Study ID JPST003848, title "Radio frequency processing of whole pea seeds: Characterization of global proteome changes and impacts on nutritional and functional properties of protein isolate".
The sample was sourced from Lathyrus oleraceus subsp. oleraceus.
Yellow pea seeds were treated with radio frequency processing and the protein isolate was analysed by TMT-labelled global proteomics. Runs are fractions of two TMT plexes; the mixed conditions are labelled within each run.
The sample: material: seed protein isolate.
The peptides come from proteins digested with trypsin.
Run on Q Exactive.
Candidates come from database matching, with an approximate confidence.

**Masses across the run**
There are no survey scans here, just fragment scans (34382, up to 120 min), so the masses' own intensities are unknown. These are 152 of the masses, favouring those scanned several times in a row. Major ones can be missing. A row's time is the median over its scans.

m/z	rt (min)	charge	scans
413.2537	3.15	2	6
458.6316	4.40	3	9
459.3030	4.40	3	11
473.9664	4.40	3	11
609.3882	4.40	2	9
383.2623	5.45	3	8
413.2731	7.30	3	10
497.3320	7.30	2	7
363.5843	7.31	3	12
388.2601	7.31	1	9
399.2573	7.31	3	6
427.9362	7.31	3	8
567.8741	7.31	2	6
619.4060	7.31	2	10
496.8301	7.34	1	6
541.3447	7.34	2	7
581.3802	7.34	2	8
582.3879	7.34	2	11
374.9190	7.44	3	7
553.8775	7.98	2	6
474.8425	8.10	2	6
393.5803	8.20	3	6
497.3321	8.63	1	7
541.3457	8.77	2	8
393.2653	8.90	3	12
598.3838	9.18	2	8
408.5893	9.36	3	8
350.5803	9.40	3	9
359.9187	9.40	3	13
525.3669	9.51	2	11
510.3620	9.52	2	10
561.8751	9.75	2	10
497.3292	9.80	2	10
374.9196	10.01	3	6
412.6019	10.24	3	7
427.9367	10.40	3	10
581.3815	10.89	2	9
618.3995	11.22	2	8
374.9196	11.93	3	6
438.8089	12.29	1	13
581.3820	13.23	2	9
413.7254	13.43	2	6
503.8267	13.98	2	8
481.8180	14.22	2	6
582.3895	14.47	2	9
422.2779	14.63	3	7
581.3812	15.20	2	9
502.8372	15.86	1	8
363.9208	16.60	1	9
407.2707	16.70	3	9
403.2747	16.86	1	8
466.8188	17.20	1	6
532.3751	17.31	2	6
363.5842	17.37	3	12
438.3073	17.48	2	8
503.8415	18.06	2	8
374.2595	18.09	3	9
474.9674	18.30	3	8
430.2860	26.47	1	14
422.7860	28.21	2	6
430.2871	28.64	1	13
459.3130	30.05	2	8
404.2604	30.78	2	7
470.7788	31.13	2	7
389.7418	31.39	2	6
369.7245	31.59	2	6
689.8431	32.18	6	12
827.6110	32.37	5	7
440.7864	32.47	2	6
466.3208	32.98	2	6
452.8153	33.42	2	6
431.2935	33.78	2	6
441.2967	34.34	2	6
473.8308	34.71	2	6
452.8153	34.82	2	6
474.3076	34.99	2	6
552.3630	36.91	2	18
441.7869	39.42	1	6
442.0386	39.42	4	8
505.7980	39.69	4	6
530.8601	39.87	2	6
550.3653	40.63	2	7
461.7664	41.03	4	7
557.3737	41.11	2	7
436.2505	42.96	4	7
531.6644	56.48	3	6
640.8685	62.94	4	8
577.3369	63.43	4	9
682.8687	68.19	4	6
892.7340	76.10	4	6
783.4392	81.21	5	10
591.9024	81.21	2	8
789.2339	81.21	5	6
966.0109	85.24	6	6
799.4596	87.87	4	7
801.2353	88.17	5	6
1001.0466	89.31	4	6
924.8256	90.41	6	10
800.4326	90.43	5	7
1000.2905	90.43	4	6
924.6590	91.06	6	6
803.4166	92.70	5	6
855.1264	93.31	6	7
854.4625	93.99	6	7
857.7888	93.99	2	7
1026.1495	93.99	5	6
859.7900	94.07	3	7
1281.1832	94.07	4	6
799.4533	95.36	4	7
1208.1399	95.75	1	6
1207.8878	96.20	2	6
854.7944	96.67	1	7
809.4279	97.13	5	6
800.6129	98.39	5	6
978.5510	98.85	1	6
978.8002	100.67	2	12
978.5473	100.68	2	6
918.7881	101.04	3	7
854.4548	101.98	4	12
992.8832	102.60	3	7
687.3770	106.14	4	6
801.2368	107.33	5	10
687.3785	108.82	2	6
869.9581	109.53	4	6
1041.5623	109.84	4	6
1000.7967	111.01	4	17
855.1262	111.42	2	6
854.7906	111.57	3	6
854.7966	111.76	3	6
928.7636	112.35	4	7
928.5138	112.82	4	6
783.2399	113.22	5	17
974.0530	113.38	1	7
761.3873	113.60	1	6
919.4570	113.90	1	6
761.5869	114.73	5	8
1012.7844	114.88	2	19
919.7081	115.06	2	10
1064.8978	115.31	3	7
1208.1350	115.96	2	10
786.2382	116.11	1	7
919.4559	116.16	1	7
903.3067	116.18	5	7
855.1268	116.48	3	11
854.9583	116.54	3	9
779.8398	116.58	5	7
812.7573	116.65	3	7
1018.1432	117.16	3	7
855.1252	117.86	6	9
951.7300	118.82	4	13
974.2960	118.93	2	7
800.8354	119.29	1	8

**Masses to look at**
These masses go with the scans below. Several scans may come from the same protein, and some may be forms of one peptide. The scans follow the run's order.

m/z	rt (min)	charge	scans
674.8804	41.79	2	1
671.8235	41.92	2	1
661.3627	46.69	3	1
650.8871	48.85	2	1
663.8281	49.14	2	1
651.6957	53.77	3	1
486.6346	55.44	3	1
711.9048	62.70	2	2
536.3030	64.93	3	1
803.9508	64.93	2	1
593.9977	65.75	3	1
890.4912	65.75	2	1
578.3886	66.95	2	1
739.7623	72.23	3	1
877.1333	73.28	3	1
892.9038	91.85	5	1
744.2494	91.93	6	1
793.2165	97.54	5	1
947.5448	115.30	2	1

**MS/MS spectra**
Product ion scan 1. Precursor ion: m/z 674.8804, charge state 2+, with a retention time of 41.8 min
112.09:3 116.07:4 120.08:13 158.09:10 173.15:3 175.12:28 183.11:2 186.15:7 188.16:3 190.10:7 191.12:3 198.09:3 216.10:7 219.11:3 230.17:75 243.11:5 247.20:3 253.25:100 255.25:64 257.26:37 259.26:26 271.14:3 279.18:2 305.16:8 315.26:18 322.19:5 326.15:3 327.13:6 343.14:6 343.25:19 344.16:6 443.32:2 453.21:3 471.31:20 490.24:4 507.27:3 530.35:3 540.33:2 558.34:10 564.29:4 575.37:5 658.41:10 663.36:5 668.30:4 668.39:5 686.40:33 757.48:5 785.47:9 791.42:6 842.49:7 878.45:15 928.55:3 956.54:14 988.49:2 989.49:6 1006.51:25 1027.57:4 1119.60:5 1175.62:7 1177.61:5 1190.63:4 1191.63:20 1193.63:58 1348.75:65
Marked peaks: immonium R-NH3 112.09, immonium F 120.08, y1-NH3 158.09, y1 175.12, tag ion 230.17, int(GNA) 243.11, int(VGN) 271.14, y2-NH3 305.16, a1 315.26, y2 322.19, int(QSQ-H2O) 326.15, b1 343.25, int(QSQ) 344.16, a2 443.32, b2 471.31, y4-NH3 490.24, y4 507.27, a3 530.35, b3-H2O 540.33, b3 558.34, y5 564.29, a4 658.41, y6 663.36, b4-H2O 668.39, b4 686.40, a5 757.48, b5 785.47, y7 791.42, b6 842.49, y8 878.45, a7 928.55, b7 956.54, y9-H2O 988.49, y9-NH3 989.49, y9 1006.51, b8 1027.57, precursor 1348.75
Match: (tmt)-IQSQVGNAFR - 99%
Source protein: aspartate--tRNA ligase (KIW84_060721, A0A9D4W273)

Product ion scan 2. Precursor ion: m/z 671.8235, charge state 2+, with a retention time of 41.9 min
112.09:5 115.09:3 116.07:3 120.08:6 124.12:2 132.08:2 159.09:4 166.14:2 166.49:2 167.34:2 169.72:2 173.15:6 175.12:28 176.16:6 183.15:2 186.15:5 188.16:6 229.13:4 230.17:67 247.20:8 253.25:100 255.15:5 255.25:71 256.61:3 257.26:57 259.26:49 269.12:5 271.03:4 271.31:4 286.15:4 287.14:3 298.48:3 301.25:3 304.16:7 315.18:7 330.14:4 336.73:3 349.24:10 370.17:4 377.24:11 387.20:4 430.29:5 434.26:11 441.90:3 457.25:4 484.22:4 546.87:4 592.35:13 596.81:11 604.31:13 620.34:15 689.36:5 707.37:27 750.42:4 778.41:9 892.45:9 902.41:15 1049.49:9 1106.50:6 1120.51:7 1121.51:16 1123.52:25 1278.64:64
Marked peaks: immonium R-NH3 112.09, immonium F 120.08, immonium W 159.09, y1 175.12, tag ion 230.17, y2-H2O 286.15, y2-NH3 287.14, y2 304.16, a1 349.24, b1 377.24, y3-CH4SO 387.20, b2 434.26, a3 592.35, b3 620.34, b4-H2O 689.36, b4 707.37, b5 778.41, b6 892.45, y8-CH4SO 902.41
Match: (tmt)-FGWSANM(ox)ER - 99%
Source protein: Endoplasmin homolog (KIW84_060072, A0A9D4VYL1)

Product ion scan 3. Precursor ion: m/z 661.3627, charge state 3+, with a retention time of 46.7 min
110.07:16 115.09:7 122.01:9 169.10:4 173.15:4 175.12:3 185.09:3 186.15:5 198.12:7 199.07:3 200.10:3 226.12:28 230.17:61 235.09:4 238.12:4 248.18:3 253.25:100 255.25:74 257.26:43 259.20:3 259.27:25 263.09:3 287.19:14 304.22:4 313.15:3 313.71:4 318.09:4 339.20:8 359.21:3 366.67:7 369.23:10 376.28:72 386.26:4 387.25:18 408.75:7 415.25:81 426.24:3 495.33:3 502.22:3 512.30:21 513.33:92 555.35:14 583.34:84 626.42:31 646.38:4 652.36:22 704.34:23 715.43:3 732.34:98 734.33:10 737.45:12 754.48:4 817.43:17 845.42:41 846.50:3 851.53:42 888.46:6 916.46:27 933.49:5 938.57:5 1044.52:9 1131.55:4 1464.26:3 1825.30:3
Marked peaks: immonium H 110.07, int(PA) 169.10, int(SP) 185.09, int(QP-CO) 198.12, int(AQ) 200.10, int(QP) 226.12, tag ion 230.17, int(C[+45.9877]L-CO) 235.09, a1 259.20, int(C[+45.9877]L) 263.09, b1 287.19, int(QSP) 313.15, y3++ 313.71, int(PAC[+45.9877]) 318.09, int(PQL) 339.20, y4-NH3++ 369.23, y1 376.28, a2 387.25, b2 415.25, int(SPQL) 426.24, y2-H2O 495.33, int(PAC[+45.9877]LA) 502.22, b3 512.30, y2 513.33, a4 555.35, b4 583.34, y3 626.42, a5 704.34, b5 732.34, y4-NH3 737.45, y4 754.48, a6 817.43, b6 845.42, y5 851.53, a7 888.46, b7 916.46, y6 938.57, b8 1044.52, b9 1131.55
Match: [+229.1629]-GQPAC[+45.9877]LAQSPQLHK[+229.1629] - 90%
Source protein: aspartate--tRNA ligase (KIW84_060721, A0A9D4W273)

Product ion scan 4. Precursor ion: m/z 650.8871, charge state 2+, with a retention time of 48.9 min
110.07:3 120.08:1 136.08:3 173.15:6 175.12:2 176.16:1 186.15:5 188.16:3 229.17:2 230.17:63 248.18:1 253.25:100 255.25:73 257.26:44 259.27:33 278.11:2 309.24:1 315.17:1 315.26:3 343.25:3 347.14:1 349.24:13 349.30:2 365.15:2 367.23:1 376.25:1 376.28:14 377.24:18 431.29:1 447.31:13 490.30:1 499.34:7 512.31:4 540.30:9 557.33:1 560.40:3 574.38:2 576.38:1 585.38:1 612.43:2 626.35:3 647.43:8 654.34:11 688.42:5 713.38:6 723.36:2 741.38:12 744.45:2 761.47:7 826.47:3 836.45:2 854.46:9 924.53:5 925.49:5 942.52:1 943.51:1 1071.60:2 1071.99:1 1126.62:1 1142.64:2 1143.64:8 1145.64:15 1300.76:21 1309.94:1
Marked peaks: immonium F 120.08, immonium Y 136.08, tag ion 230.17, int(NSL) 315.17, int(YNS-H2O) 347.14, a1 349.24, int(YNS) 365.15, y1 376.28, b1 377.24, y2 447.31, a2 512.31, b2 540.30, y3 560.40, a3 626.35, y4 647.43, b3 654.34, a4 713.38, b4-H2O 723.36, b4 741.38, y5-NH3 744.45, y5 761.47, a5 826.47, b5-H2O 836.45, b5 854.46, y6 924.53, b6 925.49, precursor 1300.76
Match: (tmt)-FYNSLAK(tmt) - 99%
Source protein: Endoplasmin homolog (KIW84_060072, A0A9D4VYL1)

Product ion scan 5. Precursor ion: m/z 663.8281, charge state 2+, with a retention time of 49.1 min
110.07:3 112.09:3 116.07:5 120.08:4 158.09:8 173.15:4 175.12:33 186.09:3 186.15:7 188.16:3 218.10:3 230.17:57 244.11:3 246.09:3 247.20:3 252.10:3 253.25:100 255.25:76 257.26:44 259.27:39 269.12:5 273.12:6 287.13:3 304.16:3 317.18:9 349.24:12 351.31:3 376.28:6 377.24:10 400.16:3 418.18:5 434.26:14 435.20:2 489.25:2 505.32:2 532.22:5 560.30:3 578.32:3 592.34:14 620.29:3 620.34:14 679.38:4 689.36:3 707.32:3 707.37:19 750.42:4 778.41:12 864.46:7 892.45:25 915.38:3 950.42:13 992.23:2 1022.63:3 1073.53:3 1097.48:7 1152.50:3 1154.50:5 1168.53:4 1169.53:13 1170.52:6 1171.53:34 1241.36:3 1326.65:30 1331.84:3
Compared with scan 2, the neutral mass is about 15.99 Da lighter. Recurring here: scan 2's b1, b2, b3, b4, b5, b6, y1 and y2.
Marked peaks: immonium R-NH3 112.09, immonium F 120.08, y1-NH3 158.09, y1 175.12, tag ion 230.17, int(SAN) 273.12, y2-NH3 287.13, y2 304.16, a1 349.24, b1 377.24, y3-NH3 418.18, b2 434.26, y3 435.20, y4-NH3 532.22, a3 592.34, y5 620.29, b3 620.34, a4 679.38, b4-H2O 689.36, y6 707.32, b4 707.37, a5 750.42, b5 778.41, a6 864.46, b6 892.45, y8 950.42, precursor 1326.65
Match: (tmt)-FGWSANMER - 99%
Source protein: Endoplasmin homolog (KIW84_060072, A0A9D4VYL1)

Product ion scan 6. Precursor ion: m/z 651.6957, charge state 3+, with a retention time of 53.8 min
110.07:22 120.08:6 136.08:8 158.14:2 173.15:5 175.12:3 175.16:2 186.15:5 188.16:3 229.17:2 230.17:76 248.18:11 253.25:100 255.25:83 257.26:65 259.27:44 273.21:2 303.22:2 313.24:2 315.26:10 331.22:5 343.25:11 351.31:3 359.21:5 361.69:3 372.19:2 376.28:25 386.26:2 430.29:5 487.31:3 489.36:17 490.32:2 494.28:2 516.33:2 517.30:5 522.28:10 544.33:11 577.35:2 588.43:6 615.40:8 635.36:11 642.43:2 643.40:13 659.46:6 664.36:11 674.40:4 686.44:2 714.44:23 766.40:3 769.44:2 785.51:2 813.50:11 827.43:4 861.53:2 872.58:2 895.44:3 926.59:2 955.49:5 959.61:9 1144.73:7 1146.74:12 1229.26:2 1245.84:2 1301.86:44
Marked peaks: immonium H 110.07, immonium F 120.08, immonium Y 136.08, tag ion 230.17, a1 303.22, b1 331.22, y1 376.28, y2 489.36, b2 517.30, b3 664.36, b4 827.43, y6 861.53, b5 955.49
Match: (tmt)-TWFYQHAETALK(tmt) - 90%
Source protein: Delta(24)-sterol reductase (DIM, P93472)
Another precursor seems to contribute: (tmt)-LSGGVAVIK(tmt), 2+, precursor 651.43. Ions: b2 430.29, b3 487.31, b4 544.33, y3 588.43, b5 643.40, y4 659.46, b6 714.44, b7 813.50, y7 872.58, b8 926.59, y8 959.61

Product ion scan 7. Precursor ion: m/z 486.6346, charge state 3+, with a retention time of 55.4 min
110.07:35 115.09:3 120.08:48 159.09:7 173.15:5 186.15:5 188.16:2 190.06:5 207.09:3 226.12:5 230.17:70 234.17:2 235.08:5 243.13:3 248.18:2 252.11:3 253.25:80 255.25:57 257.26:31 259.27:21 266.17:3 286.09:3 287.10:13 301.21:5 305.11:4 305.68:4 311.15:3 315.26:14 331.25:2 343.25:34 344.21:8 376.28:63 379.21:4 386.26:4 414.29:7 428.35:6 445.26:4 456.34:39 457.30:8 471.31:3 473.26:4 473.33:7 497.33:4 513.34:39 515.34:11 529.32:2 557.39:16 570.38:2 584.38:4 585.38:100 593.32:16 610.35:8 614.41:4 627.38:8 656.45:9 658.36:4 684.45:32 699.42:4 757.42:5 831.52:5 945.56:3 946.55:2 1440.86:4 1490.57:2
Marked peaks: immonium H 110.07, immonium F 120.08, tag ion 230.17, int(LE) 243.13, int(NH) 252.11, y3-NH3++ 305.68, a1 315.26, b1 343.25, y1 376.28, y4-NH3++ 379.21, a2 428.35, b2 456.34, y2 513.34, a3 557.39, b3 585.38, y3-NH3 610.35, y3 627.38, a4 656.45, b4 684.45, y4-NH3 757.42, b5 831.52, b6 945.56
Match: (tmt)-LLEVFNHK(tmt) - 99%
Source protein: ubiquitinyl hydrolase 1 (KIW84_061340, A0A9D4W417)

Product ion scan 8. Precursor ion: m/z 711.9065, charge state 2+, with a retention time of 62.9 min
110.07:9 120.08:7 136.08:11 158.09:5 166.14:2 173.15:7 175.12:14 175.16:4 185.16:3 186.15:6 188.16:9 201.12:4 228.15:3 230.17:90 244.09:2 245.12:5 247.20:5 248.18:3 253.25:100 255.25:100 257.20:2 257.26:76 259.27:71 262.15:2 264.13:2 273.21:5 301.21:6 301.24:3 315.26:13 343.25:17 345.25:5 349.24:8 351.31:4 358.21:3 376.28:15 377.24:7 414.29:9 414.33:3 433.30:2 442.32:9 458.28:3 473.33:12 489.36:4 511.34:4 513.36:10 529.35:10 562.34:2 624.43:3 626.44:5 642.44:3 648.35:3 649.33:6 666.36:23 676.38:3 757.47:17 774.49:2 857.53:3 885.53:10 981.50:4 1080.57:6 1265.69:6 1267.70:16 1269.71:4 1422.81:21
Marked peaks: immonium Y 136.08, y1-NH3 158.09, y1 175.12, tag ion 230.17, y2-NH3 245.12, y2 262.15, a1 315.26, b1 343.25, y3-NH3 358.21, a2 414.33, b2 442.32, b3-H2O 511.34, b3 529.35, b4-H2O 624.43, b4 642.44, y5-H2O 648.35, y5-NH3 649.33, y5 666.36, b5 757.47, a6 857.53, b6 885.53, y8 981.50, y9 1080.57, precursor 1422.81
Match: (tmt)-LVSLDQYISR - 90%
Source protein: Endoplasmin homolog (KIW84_060072, A0A9D4VYL1)

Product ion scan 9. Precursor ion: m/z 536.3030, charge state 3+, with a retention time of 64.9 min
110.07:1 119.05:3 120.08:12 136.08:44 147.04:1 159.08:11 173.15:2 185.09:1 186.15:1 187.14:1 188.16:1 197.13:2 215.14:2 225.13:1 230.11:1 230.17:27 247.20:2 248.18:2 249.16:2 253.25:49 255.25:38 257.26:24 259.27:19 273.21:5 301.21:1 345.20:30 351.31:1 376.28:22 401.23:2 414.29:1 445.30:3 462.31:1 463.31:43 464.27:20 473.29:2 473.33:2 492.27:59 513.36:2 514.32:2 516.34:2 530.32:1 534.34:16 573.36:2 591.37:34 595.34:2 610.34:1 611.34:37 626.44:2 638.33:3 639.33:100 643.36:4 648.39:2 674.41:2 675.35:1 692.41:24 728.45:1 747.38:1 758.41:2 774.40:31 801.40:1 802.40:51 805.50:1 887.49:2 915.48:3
Marked peaks: immonium F 120.08, immonium Y 136.08, int(TG) 159.08, int(IT-CO) 187.14, int(IT-H2O) 197.13, int(IT) 215.14, int(TGA) 230.11, tag ion 230.17, b1 345.20, y1 376.28, y2-H2O 445.30, y2 463.31, a2 464.27, b2 492.27, y3-H2O 516.34, y3 534.34, y4-H2O 573.36, y4 591.37, a3 611.34, b3 639.33, y5-H2O 674.41, y5 692.41, a4 774.40, b4 802.40, y6 805.50, a5 887.49, b5 915.48
Match: (tmt)-DFFYITGASK(tmt) - 99%
Source protein: Endoplasmin homolog (KIW84_060072, A0A9D4VYL1)

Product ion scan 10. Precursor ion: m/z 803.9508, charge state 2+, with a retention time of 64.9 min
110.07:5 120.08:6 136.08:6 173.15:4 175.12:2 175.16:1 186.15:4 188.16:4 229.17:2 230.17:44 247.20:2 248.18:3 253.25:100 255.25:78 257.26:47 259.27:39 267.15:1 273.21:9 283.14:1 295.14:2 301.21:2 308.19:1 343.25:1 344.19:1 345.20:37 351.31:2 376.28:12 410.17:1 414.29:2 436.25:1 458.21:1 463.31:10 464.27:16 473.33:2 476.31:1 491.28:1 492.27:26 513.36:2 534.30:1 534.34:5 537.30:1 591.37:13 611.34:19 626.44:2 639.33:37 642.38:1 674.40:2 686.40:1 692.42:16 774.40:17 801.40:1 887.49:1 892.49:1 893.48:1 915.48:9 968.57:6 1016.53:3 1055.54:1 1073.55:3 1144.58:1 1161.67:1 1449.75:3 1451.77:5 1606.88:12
Same neutral mass as scan 9, at another charge and at about the same time. The peaks in common include that scan's b2, b3, b5, y1, y2, y3, y4 and y5.
Marked peaks: immonium F 120.08, immonium Y 136.08, tag ion 230.17, b1 345.20, y1 376.28, int(FFY) 458.21, y2 463.31, a2 464.27, b2 492.27, y3 534.34, y4 591.37, a3 611.34, b3 639.33, y5-H2O 674.40, y5 692.42, a5 887.49, b5 915.48, y7 968.57, b6 1016.53, b7-H2O 1055.54, b7 1073.55, b8 1144.58, precursor 1606.88
Match: (tmt)-DFFYITGASK(tmt) - 99%
Source protein: Endoplasmin homolog (KIW84_060072, A0A9D4VYL1)

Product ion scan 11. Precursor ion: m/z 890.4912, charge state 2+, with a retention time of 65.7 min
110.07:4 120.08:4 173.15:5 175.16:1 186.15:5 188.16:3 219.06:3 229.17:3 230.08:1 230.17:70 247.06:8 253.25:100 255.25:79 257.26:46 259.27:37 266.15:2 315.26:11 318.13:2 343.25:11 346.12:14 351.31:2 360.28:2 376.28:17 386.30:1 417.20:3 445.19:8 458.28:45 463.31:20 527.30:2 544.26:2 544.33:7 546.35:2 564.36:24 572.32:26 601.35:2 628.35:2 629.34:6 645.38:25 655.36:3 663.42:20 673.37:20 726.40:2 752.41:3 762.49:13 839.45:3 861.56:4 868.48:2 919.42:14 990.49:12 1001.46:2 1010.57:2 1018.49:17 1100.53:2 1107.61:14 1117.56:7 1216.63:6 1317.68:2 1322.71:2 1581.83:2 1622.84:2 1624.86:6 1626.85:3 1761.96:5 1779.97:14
Marked peaks: tag ion 230.17, a1 315.26, b1 343.25, int(PC[+45.9877]V) 346.12, y1 376.28, int(PC[+45.9877]VV) 445.19, b2 458.28, y2 463.31, int(PC[+45.9877]VVV) 544.26, a3 544.33, y3-H2O 546.35, y3 564.36, b3 572.32, a4 645.38, b4-H2O 655.36, y4 663.42, b4 673.37, b5-H2O 752.41, y5 762.49, y6 861.56, b6 919.42, a7 990.49, b7-NH3 1001.46, y7 1010.57, b7 1018.49, b8-NH3 1100.53, y8 1107.61, b8 1117.56, b9 1216.63, b10 1317.68, y10 1322.71, precursor 1779.97
Match: [+229.1629]-LDNTPC[+45.9877]VVVTSK[+229.1629] - 90%
Source protein: Endoplasmin homolog (KIW84_060072, A0A9D4VYL1)

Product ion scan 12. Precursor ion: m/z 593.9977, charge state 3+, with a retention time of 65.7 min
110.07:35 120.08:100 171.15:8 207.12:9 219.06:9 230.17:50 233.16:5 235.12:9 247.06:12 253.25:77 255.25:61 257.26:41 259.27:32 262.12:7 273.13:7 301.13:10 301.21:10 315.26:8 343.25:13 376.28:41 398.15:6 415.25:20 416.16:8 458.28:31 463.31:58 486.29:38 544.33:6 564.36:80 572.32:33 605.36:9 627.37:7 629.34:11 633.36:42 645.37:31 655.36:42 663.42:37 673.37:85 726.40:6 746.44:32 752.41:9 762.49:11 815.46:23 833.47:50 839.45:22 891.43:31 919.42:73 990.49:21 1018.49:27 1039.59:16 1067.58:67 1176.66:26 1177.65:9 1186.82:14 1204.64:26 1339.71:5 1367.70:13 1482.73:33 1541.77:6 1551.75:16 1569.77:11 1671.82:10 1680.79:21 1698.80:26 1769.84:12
The same neutral mass as scan 11, at another charge and at about the same time. Shared peaks include scan 11's b4, b6, b7, y1, y2, y3, y4 and y5.
Marked peaks: tag ion 230.17, a1 315.26, b1 343.25, y1 376.28, b2 458.28, y2 463.31, a3 544.33, y3 564.36, b3 572.32, a4 645.37, b4-H2O 655.36, y4 663.42, b4 673.37, b5-H2O 752.41, y5 762.49, a6 891.43, b6 919.42, a7 990.49, b7 1018.49
Match: [+229.1629]-LDNTPC[+45.9877]VVVTSK[+229.1629] - 90%
Source protein: Endoplasmin homolog (KIW84_060072, A0A9D4VYL1)

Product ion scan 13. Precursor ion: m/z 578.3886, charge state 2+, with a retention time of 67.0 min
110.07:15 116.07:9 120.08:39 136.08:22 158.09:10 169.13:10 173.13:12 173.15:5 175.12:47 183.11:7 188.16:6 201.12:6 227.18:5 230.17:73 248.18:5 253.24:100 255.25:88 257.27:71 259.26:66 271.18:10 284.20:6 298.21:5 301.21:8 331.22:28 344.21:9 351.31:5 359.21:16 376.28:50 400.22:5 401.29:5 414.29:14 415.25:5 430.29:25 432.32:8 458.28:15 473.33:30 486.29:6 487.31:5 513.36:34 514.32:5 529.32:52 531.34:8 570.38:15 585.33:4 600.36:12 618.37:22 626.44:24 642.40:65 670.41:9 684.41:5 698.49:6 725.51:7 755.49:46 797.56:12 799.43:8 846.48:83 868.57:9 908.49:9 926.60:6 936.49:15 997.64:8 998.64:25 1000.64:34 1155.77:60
Marked peaks: y1-NH3 158.09, y1 175.12, tag ion 230.17, y2-NH3 271.18, int(VAL) 284.20, int(ALL) 298.21, a1 331.22, b1 359.21, y3 401.29, a2 430.29, b2 458.28, b3 529.32, b4 642.40, y6 698.49, b5 755.49, y7 797.56, b6 868.57, precursor 1155.77
Match: (tmt)-EVALLLIR - 95%
Source protein: 26S proteasome non-ATPase regulatory subunit 10 (KIW84_023754, A0A9D4YF07)

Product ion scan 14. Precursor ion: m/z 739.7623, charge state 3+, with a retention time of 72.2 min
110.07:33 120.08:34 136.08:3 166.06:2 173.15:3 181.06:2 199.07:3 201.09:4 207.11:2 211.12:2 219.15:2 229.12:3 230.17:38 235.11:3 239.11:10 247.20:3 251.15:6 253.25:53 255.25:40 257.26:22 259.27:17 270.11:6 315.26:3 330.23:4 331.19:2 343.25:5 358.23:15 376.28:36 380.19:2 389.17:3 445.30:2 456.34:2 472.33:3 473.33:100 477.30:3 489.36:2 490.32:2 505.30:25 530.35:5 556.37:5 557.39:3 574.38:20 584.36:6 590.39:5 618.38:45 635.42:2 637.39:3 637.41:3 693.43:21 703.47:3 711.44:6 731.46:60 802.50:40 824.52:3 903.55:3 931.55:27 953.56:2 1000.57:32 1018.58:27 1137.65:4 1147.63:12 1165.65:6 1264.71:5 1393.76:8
Marked peaks: immonium H 110.07, immonium F 120.08, int(AE) 201.09, int(SF-CO) 207.11, int(HT-CO) 211.12, int(VE) 229.12, tag ion 230.17, int(SF) 235.11, int(HT) 239.11, int(IH) 251.15, a1 330.23, b1 358.23, y1 376.28, int(EIH) 380.19, y2 473.33, a2 477.30, b2 505.30, y3-H2O 556.37, y3 574.38, a3 590.39, b3 618.38, y4-H2O 693.43, a4 703.47, y4 711.44, b4 731.46, b5 802.50, y5 824.52, a6 903.55, b6 931.55, y6 953.56, b7-H2O 1000.57, b7 1018.58, a8 1137.65, b8-H2O 1147.63, b8 1165.65, b9 1264.71, b10 1393.76
Match: (tmt)-QFLLAESFVEIHTPK(tmt) - 99%
Source protein: aspartate--tRNA ligase (KIW84_060721, A0A9D4W273)

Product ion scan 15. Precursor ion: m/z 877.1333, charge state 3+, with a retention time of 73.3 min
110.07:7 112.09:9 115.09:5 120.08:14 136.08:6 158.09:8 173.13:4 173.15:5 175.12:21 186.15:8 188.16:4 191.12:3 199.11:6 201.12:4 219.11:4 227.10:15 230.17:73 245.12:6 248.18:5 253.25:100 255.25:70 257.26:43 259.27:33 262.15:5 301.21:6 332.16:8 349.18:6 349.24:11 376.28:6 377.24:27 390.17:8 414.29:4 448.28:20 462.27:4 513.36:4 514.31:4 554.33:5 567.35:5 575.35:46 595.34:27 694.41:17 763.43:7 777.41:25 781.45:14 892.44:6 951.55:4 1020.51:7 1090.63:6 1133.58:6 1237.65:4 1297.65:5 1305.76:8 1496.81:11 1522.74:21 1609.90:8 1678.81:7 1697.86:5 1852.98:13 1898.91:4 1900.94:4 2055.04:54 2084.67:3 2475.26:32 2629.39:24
Marked peaks: immonium R-NH3 112.09, immonium F 120.08, immonium Y 136.08, y1-NH3 158.09, int(SL-CO) 173.13, y1 175.12, int(AF-CO) 191.12, int(PE-CO) 199.11, int(SL) 201.12, int(AF) 219.11, int(PE) 227.10, tag ion 230.17, y2-NH3 245.12, y2 262.15, y3-NH3 332.16, y3 349.18, a1 349.24, b1 377.24, int(PEY) 390.17, b2 448.28, y4 462.27, b8++ 554.33, a3 567.35, y5 575.35, b3 595.34, b4 694.41, b5-H2O 763.43, y7 777.41, b5 781.45, y8 892.44, b7 951.55, y9 1020.51, b8-NH3 1090.63, y10 1133.58, b11 1496.81, y13 1522.74, b12 1609.90, b14 1852.98, b16 2055.04, precursor 2629.39
Match: (tmt)-FAFVSLGRPEYLQDSN(deam)IISSR - 99%
Source protein: ubiquitinyl hydrolase 1 (KIW84_061340, A0A9D4W417)

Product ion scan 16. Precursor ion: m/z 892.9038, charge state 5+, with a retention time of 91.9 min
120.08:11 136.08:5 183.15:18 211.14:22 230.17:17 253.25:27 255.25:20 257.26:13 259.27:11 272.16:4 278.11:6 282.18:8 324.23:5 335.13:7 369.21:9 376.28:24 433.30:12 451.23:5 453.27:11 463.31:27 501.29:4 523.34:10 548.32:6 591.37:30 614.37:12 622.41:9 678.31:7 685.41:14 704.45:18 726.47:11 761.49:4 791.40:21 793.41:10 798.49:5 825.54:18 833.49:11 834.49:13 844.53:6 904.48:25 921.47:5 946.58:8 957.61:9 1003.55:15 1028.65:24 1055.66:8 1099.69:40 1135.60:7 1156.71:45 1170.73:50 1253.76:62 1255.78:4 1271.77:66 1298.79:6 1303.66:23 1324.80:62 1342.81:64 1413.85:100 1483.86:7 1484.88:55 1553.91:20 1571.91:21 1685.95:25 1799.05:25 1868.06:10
Marked peaks: immonium F 120.08, immonium Y 136.08, int(PL-CO) 183.15, int(PL) 211.14, tag ion 230.17, int(NY) 278.11, int(PLA) 282.18, int(PLI) 324.23, int(NYG) 335.13, y1 376.28, int(PLIE) 453.27, y2 463.31, y3 591.37, y4 704.45, y5 833.49, b3 844.53, y6 946.58, b4 957.61, b5 1028.65, b6 1099.69, y8 1156.71, b7 1170.73, b8-H2O 1253.76, y9 1255.78, b8 1271.77, b9-H2O 1324.80, b9 1342.81, b10 1413.85, b11 1484.88, b12-H2O 1553.91, b12 1571.91, b13 1685.95, b14 1799.05, b15-H2O 1868.06
Match: (tmt)-K(tmt)QELAAATAAASNLSVEDDPLAVNYGFVPLIEIQSK(tmt) - 90%
Source protein: aspartate--tRNA ligase (KIW84_060721, A0A9D4W273)

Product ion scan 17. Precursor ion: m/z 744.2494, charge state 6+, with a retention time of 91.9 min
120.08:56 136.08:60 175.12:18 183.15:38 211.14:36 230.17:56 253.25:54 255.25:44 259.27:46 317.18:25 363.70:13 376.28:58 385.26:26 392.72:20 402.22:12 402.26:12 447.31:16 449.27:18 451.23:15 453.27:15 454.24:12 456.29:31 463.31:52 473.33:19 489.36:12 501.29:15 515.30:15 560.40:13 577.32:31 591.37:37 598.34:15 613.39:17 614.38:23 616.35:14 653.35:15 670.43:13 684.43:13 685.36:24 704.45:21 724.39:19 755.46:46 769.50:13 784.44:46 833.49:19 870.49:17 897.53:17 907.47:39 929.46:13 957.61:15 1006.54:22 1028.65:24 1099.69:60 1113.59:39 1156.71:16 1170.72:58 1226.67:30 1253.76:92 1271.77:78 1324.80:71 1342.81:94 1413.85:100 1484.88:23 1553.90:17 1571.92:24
The same neutral mass as scan 16, at another charge and at about the same time. Recurring here: that scan's b11, b12, y1, y2, y3, y4, y5 and y8.
Marked peaks: immonium F 120.08, immonium Y 136.08, int(PL-CO) 183.15, int(PL) 211.14, tag ion 230.17, y1 376.28, int(PLIE) 453.27, y2 463.31, y3 591.37, y4 704.45, y5 833.49, b4 957.61, b5 1028.65, b6 1099.69, y8 1156.71, b7 1170.72, b8-H2O 1253.76, b8 1271.77, b9-H2O 1324.80, b9 1342.81, b10 1413.85, b11 1484.88, b12-H2O 1553.90, b12 1571.92
Match: (tmt)-K(tmt)QELAAATAAASNLSVEDDPLAVNYGFVPLIEIQSK(tmt) - 90%
Source protein: aspartate--tRNA ligase (KIW84_060721, A0A9D4W273)

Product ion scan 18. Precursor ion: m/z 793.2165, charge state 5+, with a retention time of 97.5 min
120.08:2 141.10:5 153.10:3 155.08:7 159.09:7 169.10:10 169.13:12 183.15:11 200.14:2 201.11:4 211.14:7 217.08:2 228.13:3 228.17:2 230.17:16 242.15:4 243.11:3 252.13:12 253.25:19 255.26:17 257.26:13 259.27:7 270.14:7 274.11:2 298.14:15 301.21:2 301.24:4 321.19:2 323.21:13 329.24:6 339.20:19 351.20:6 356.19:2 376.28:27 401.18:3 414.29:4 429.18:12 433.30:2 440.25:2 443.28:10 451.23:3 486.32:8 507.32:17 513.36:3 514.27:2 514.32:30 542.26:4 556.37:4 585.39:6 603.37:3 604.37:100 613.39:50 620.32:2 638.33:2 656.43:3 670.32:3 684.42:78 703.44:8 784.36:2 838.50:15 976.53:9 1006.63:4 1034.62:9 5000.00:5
Marked peaks: none made
Match: unassigned

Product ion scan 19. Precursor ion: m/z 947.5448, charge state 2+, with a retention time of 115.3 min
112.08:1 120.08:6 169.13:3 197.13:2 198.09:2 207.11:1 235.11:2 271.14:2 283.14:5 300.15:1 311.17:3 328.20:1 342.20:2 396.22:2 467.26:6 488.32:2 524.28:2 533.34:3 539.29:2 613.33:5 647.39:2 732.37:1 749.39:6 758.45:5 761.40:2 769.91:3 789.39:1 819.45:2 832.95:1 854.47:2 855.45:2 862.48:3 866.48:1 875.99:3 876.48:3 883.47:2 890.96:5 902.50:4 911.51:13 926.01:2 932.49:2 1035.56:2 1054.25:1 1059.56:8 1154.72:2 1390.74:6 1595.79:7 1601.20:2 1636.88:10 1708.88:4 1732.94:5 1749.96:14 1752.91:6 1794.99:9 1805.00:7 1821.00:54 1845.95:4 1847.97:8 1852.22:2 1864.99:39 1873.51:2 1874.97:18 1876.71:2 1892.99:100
Marked peaks: none made
Match: no confident match

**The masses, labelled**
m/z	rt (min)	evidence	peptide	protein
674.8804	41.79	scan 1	(tmt)-IQSQVGNAFR	aspartate--tRNA ligase (A0A9D4W273)
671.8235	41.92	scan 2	(tmt)-FGWSANM(ox)ER	Endoplasmin homolog (A0A9D4VYL1)
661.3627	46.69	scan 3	[+229.1629]-GQPAC[+45.9877]LAQSPQLHK[+229.1629]	aspartate--tRNA ligase (A0A9D4W273)
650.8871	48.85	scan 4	(tmt)-FYNSLAK(tmt)	Endoplasmin homolog (A0A9D4VYL1)
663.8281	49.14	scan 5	(tmt)-FGWSANMER	Endoplasmin homolog (A0A9D4VYL1)
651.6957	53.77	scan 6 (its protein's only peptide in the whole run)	(tmt)-TWFYQHAETALK(tmt)	DIM (rests on one peptide)
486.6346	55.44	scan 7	(tmt)-LLEVFNHK(tmt)	ubiquitinyl hydrolase 1 (A0A9D4W417)
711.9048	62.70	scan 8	(tmt)-LVSLDQYISR	Endoplasmin homolog (A0A9D4VYL1)
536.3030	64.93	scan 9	(tmt)-DFFYITGASK(tmt)	Endoplasmin homolog (A0A9D4VYL1)
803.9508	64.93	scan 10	(tmt)-DFFYITGASK(tmt)	Endoplasmin homolog (A0A9D4VYL1)
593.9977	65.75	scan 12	[+229.1629]-LDNTPC[+45.9877]VVVTSK[+229.1629]	Endoplasmin homolog (A0A9D4VYL1)
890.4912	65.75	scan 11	[+229.1629]-LDNTPC[+45.9877]VVVTSK[+229.1629]	Endoplasmin homolog (A0A9D4VYL1)
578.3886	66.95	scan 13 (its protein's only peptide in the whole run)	(tmt)-EVALLLIR	26S proteasome non-ATPase regulatory subunit 10 (A0A9D4YF07) (rests on one peptide)
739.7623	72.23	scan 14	(tmt)-QFLLAESFVEIHTPK(tmt)	aspartate--tRNA ligase (A0A9D4W273)
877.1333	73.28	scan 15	(tmt)-FAFVSLGRPEYLQDSN(deam)IISSR	ubiquitinyl hydrolase 1 (A0A9D4W417)
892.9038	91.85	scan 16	(tmt)-K(tmt)QELAAATAAASNLSVEDDPLAVNYGFVPLIEIQSK(tmt)	aspartate--tRNA ligase (A0A9D4W273)
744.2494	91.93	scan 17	(tmt)-K(tmt)QELAAATAAASNLSVEDDPLAVNYGFVPLIEIQSK(tmt)	aspartate--tRNA ligase (A0A9D4W273)
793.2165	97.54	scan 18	not assigned	-
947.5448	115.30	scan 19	not assigned	-

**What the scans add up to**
- Scans 1, 3, 14, 16 and 17: 4 peptides of aspartate--tRNA ligase (KIW84_060721, A0A9D4W273). These scans cover residues 33-68, 235-259 and 278-291 of its 538 residues.
- Scans 2, 4, 5, 8, 9, 10, 11 and 12: 5 peptides of Endoplasmin homolog (KIW84_060072, A0A9D4VYL1). These scans cover residues 366-372, 553-562, 569-578 and 668-688 of its 817 residues.
- Scans 7 and 15: 2 peptides of ubiquitinyl hydrolase 1 (KIW84_061340, A0A9D4W417). These scans cover residues 956-963 and 1059-1079 of its 1123 residues.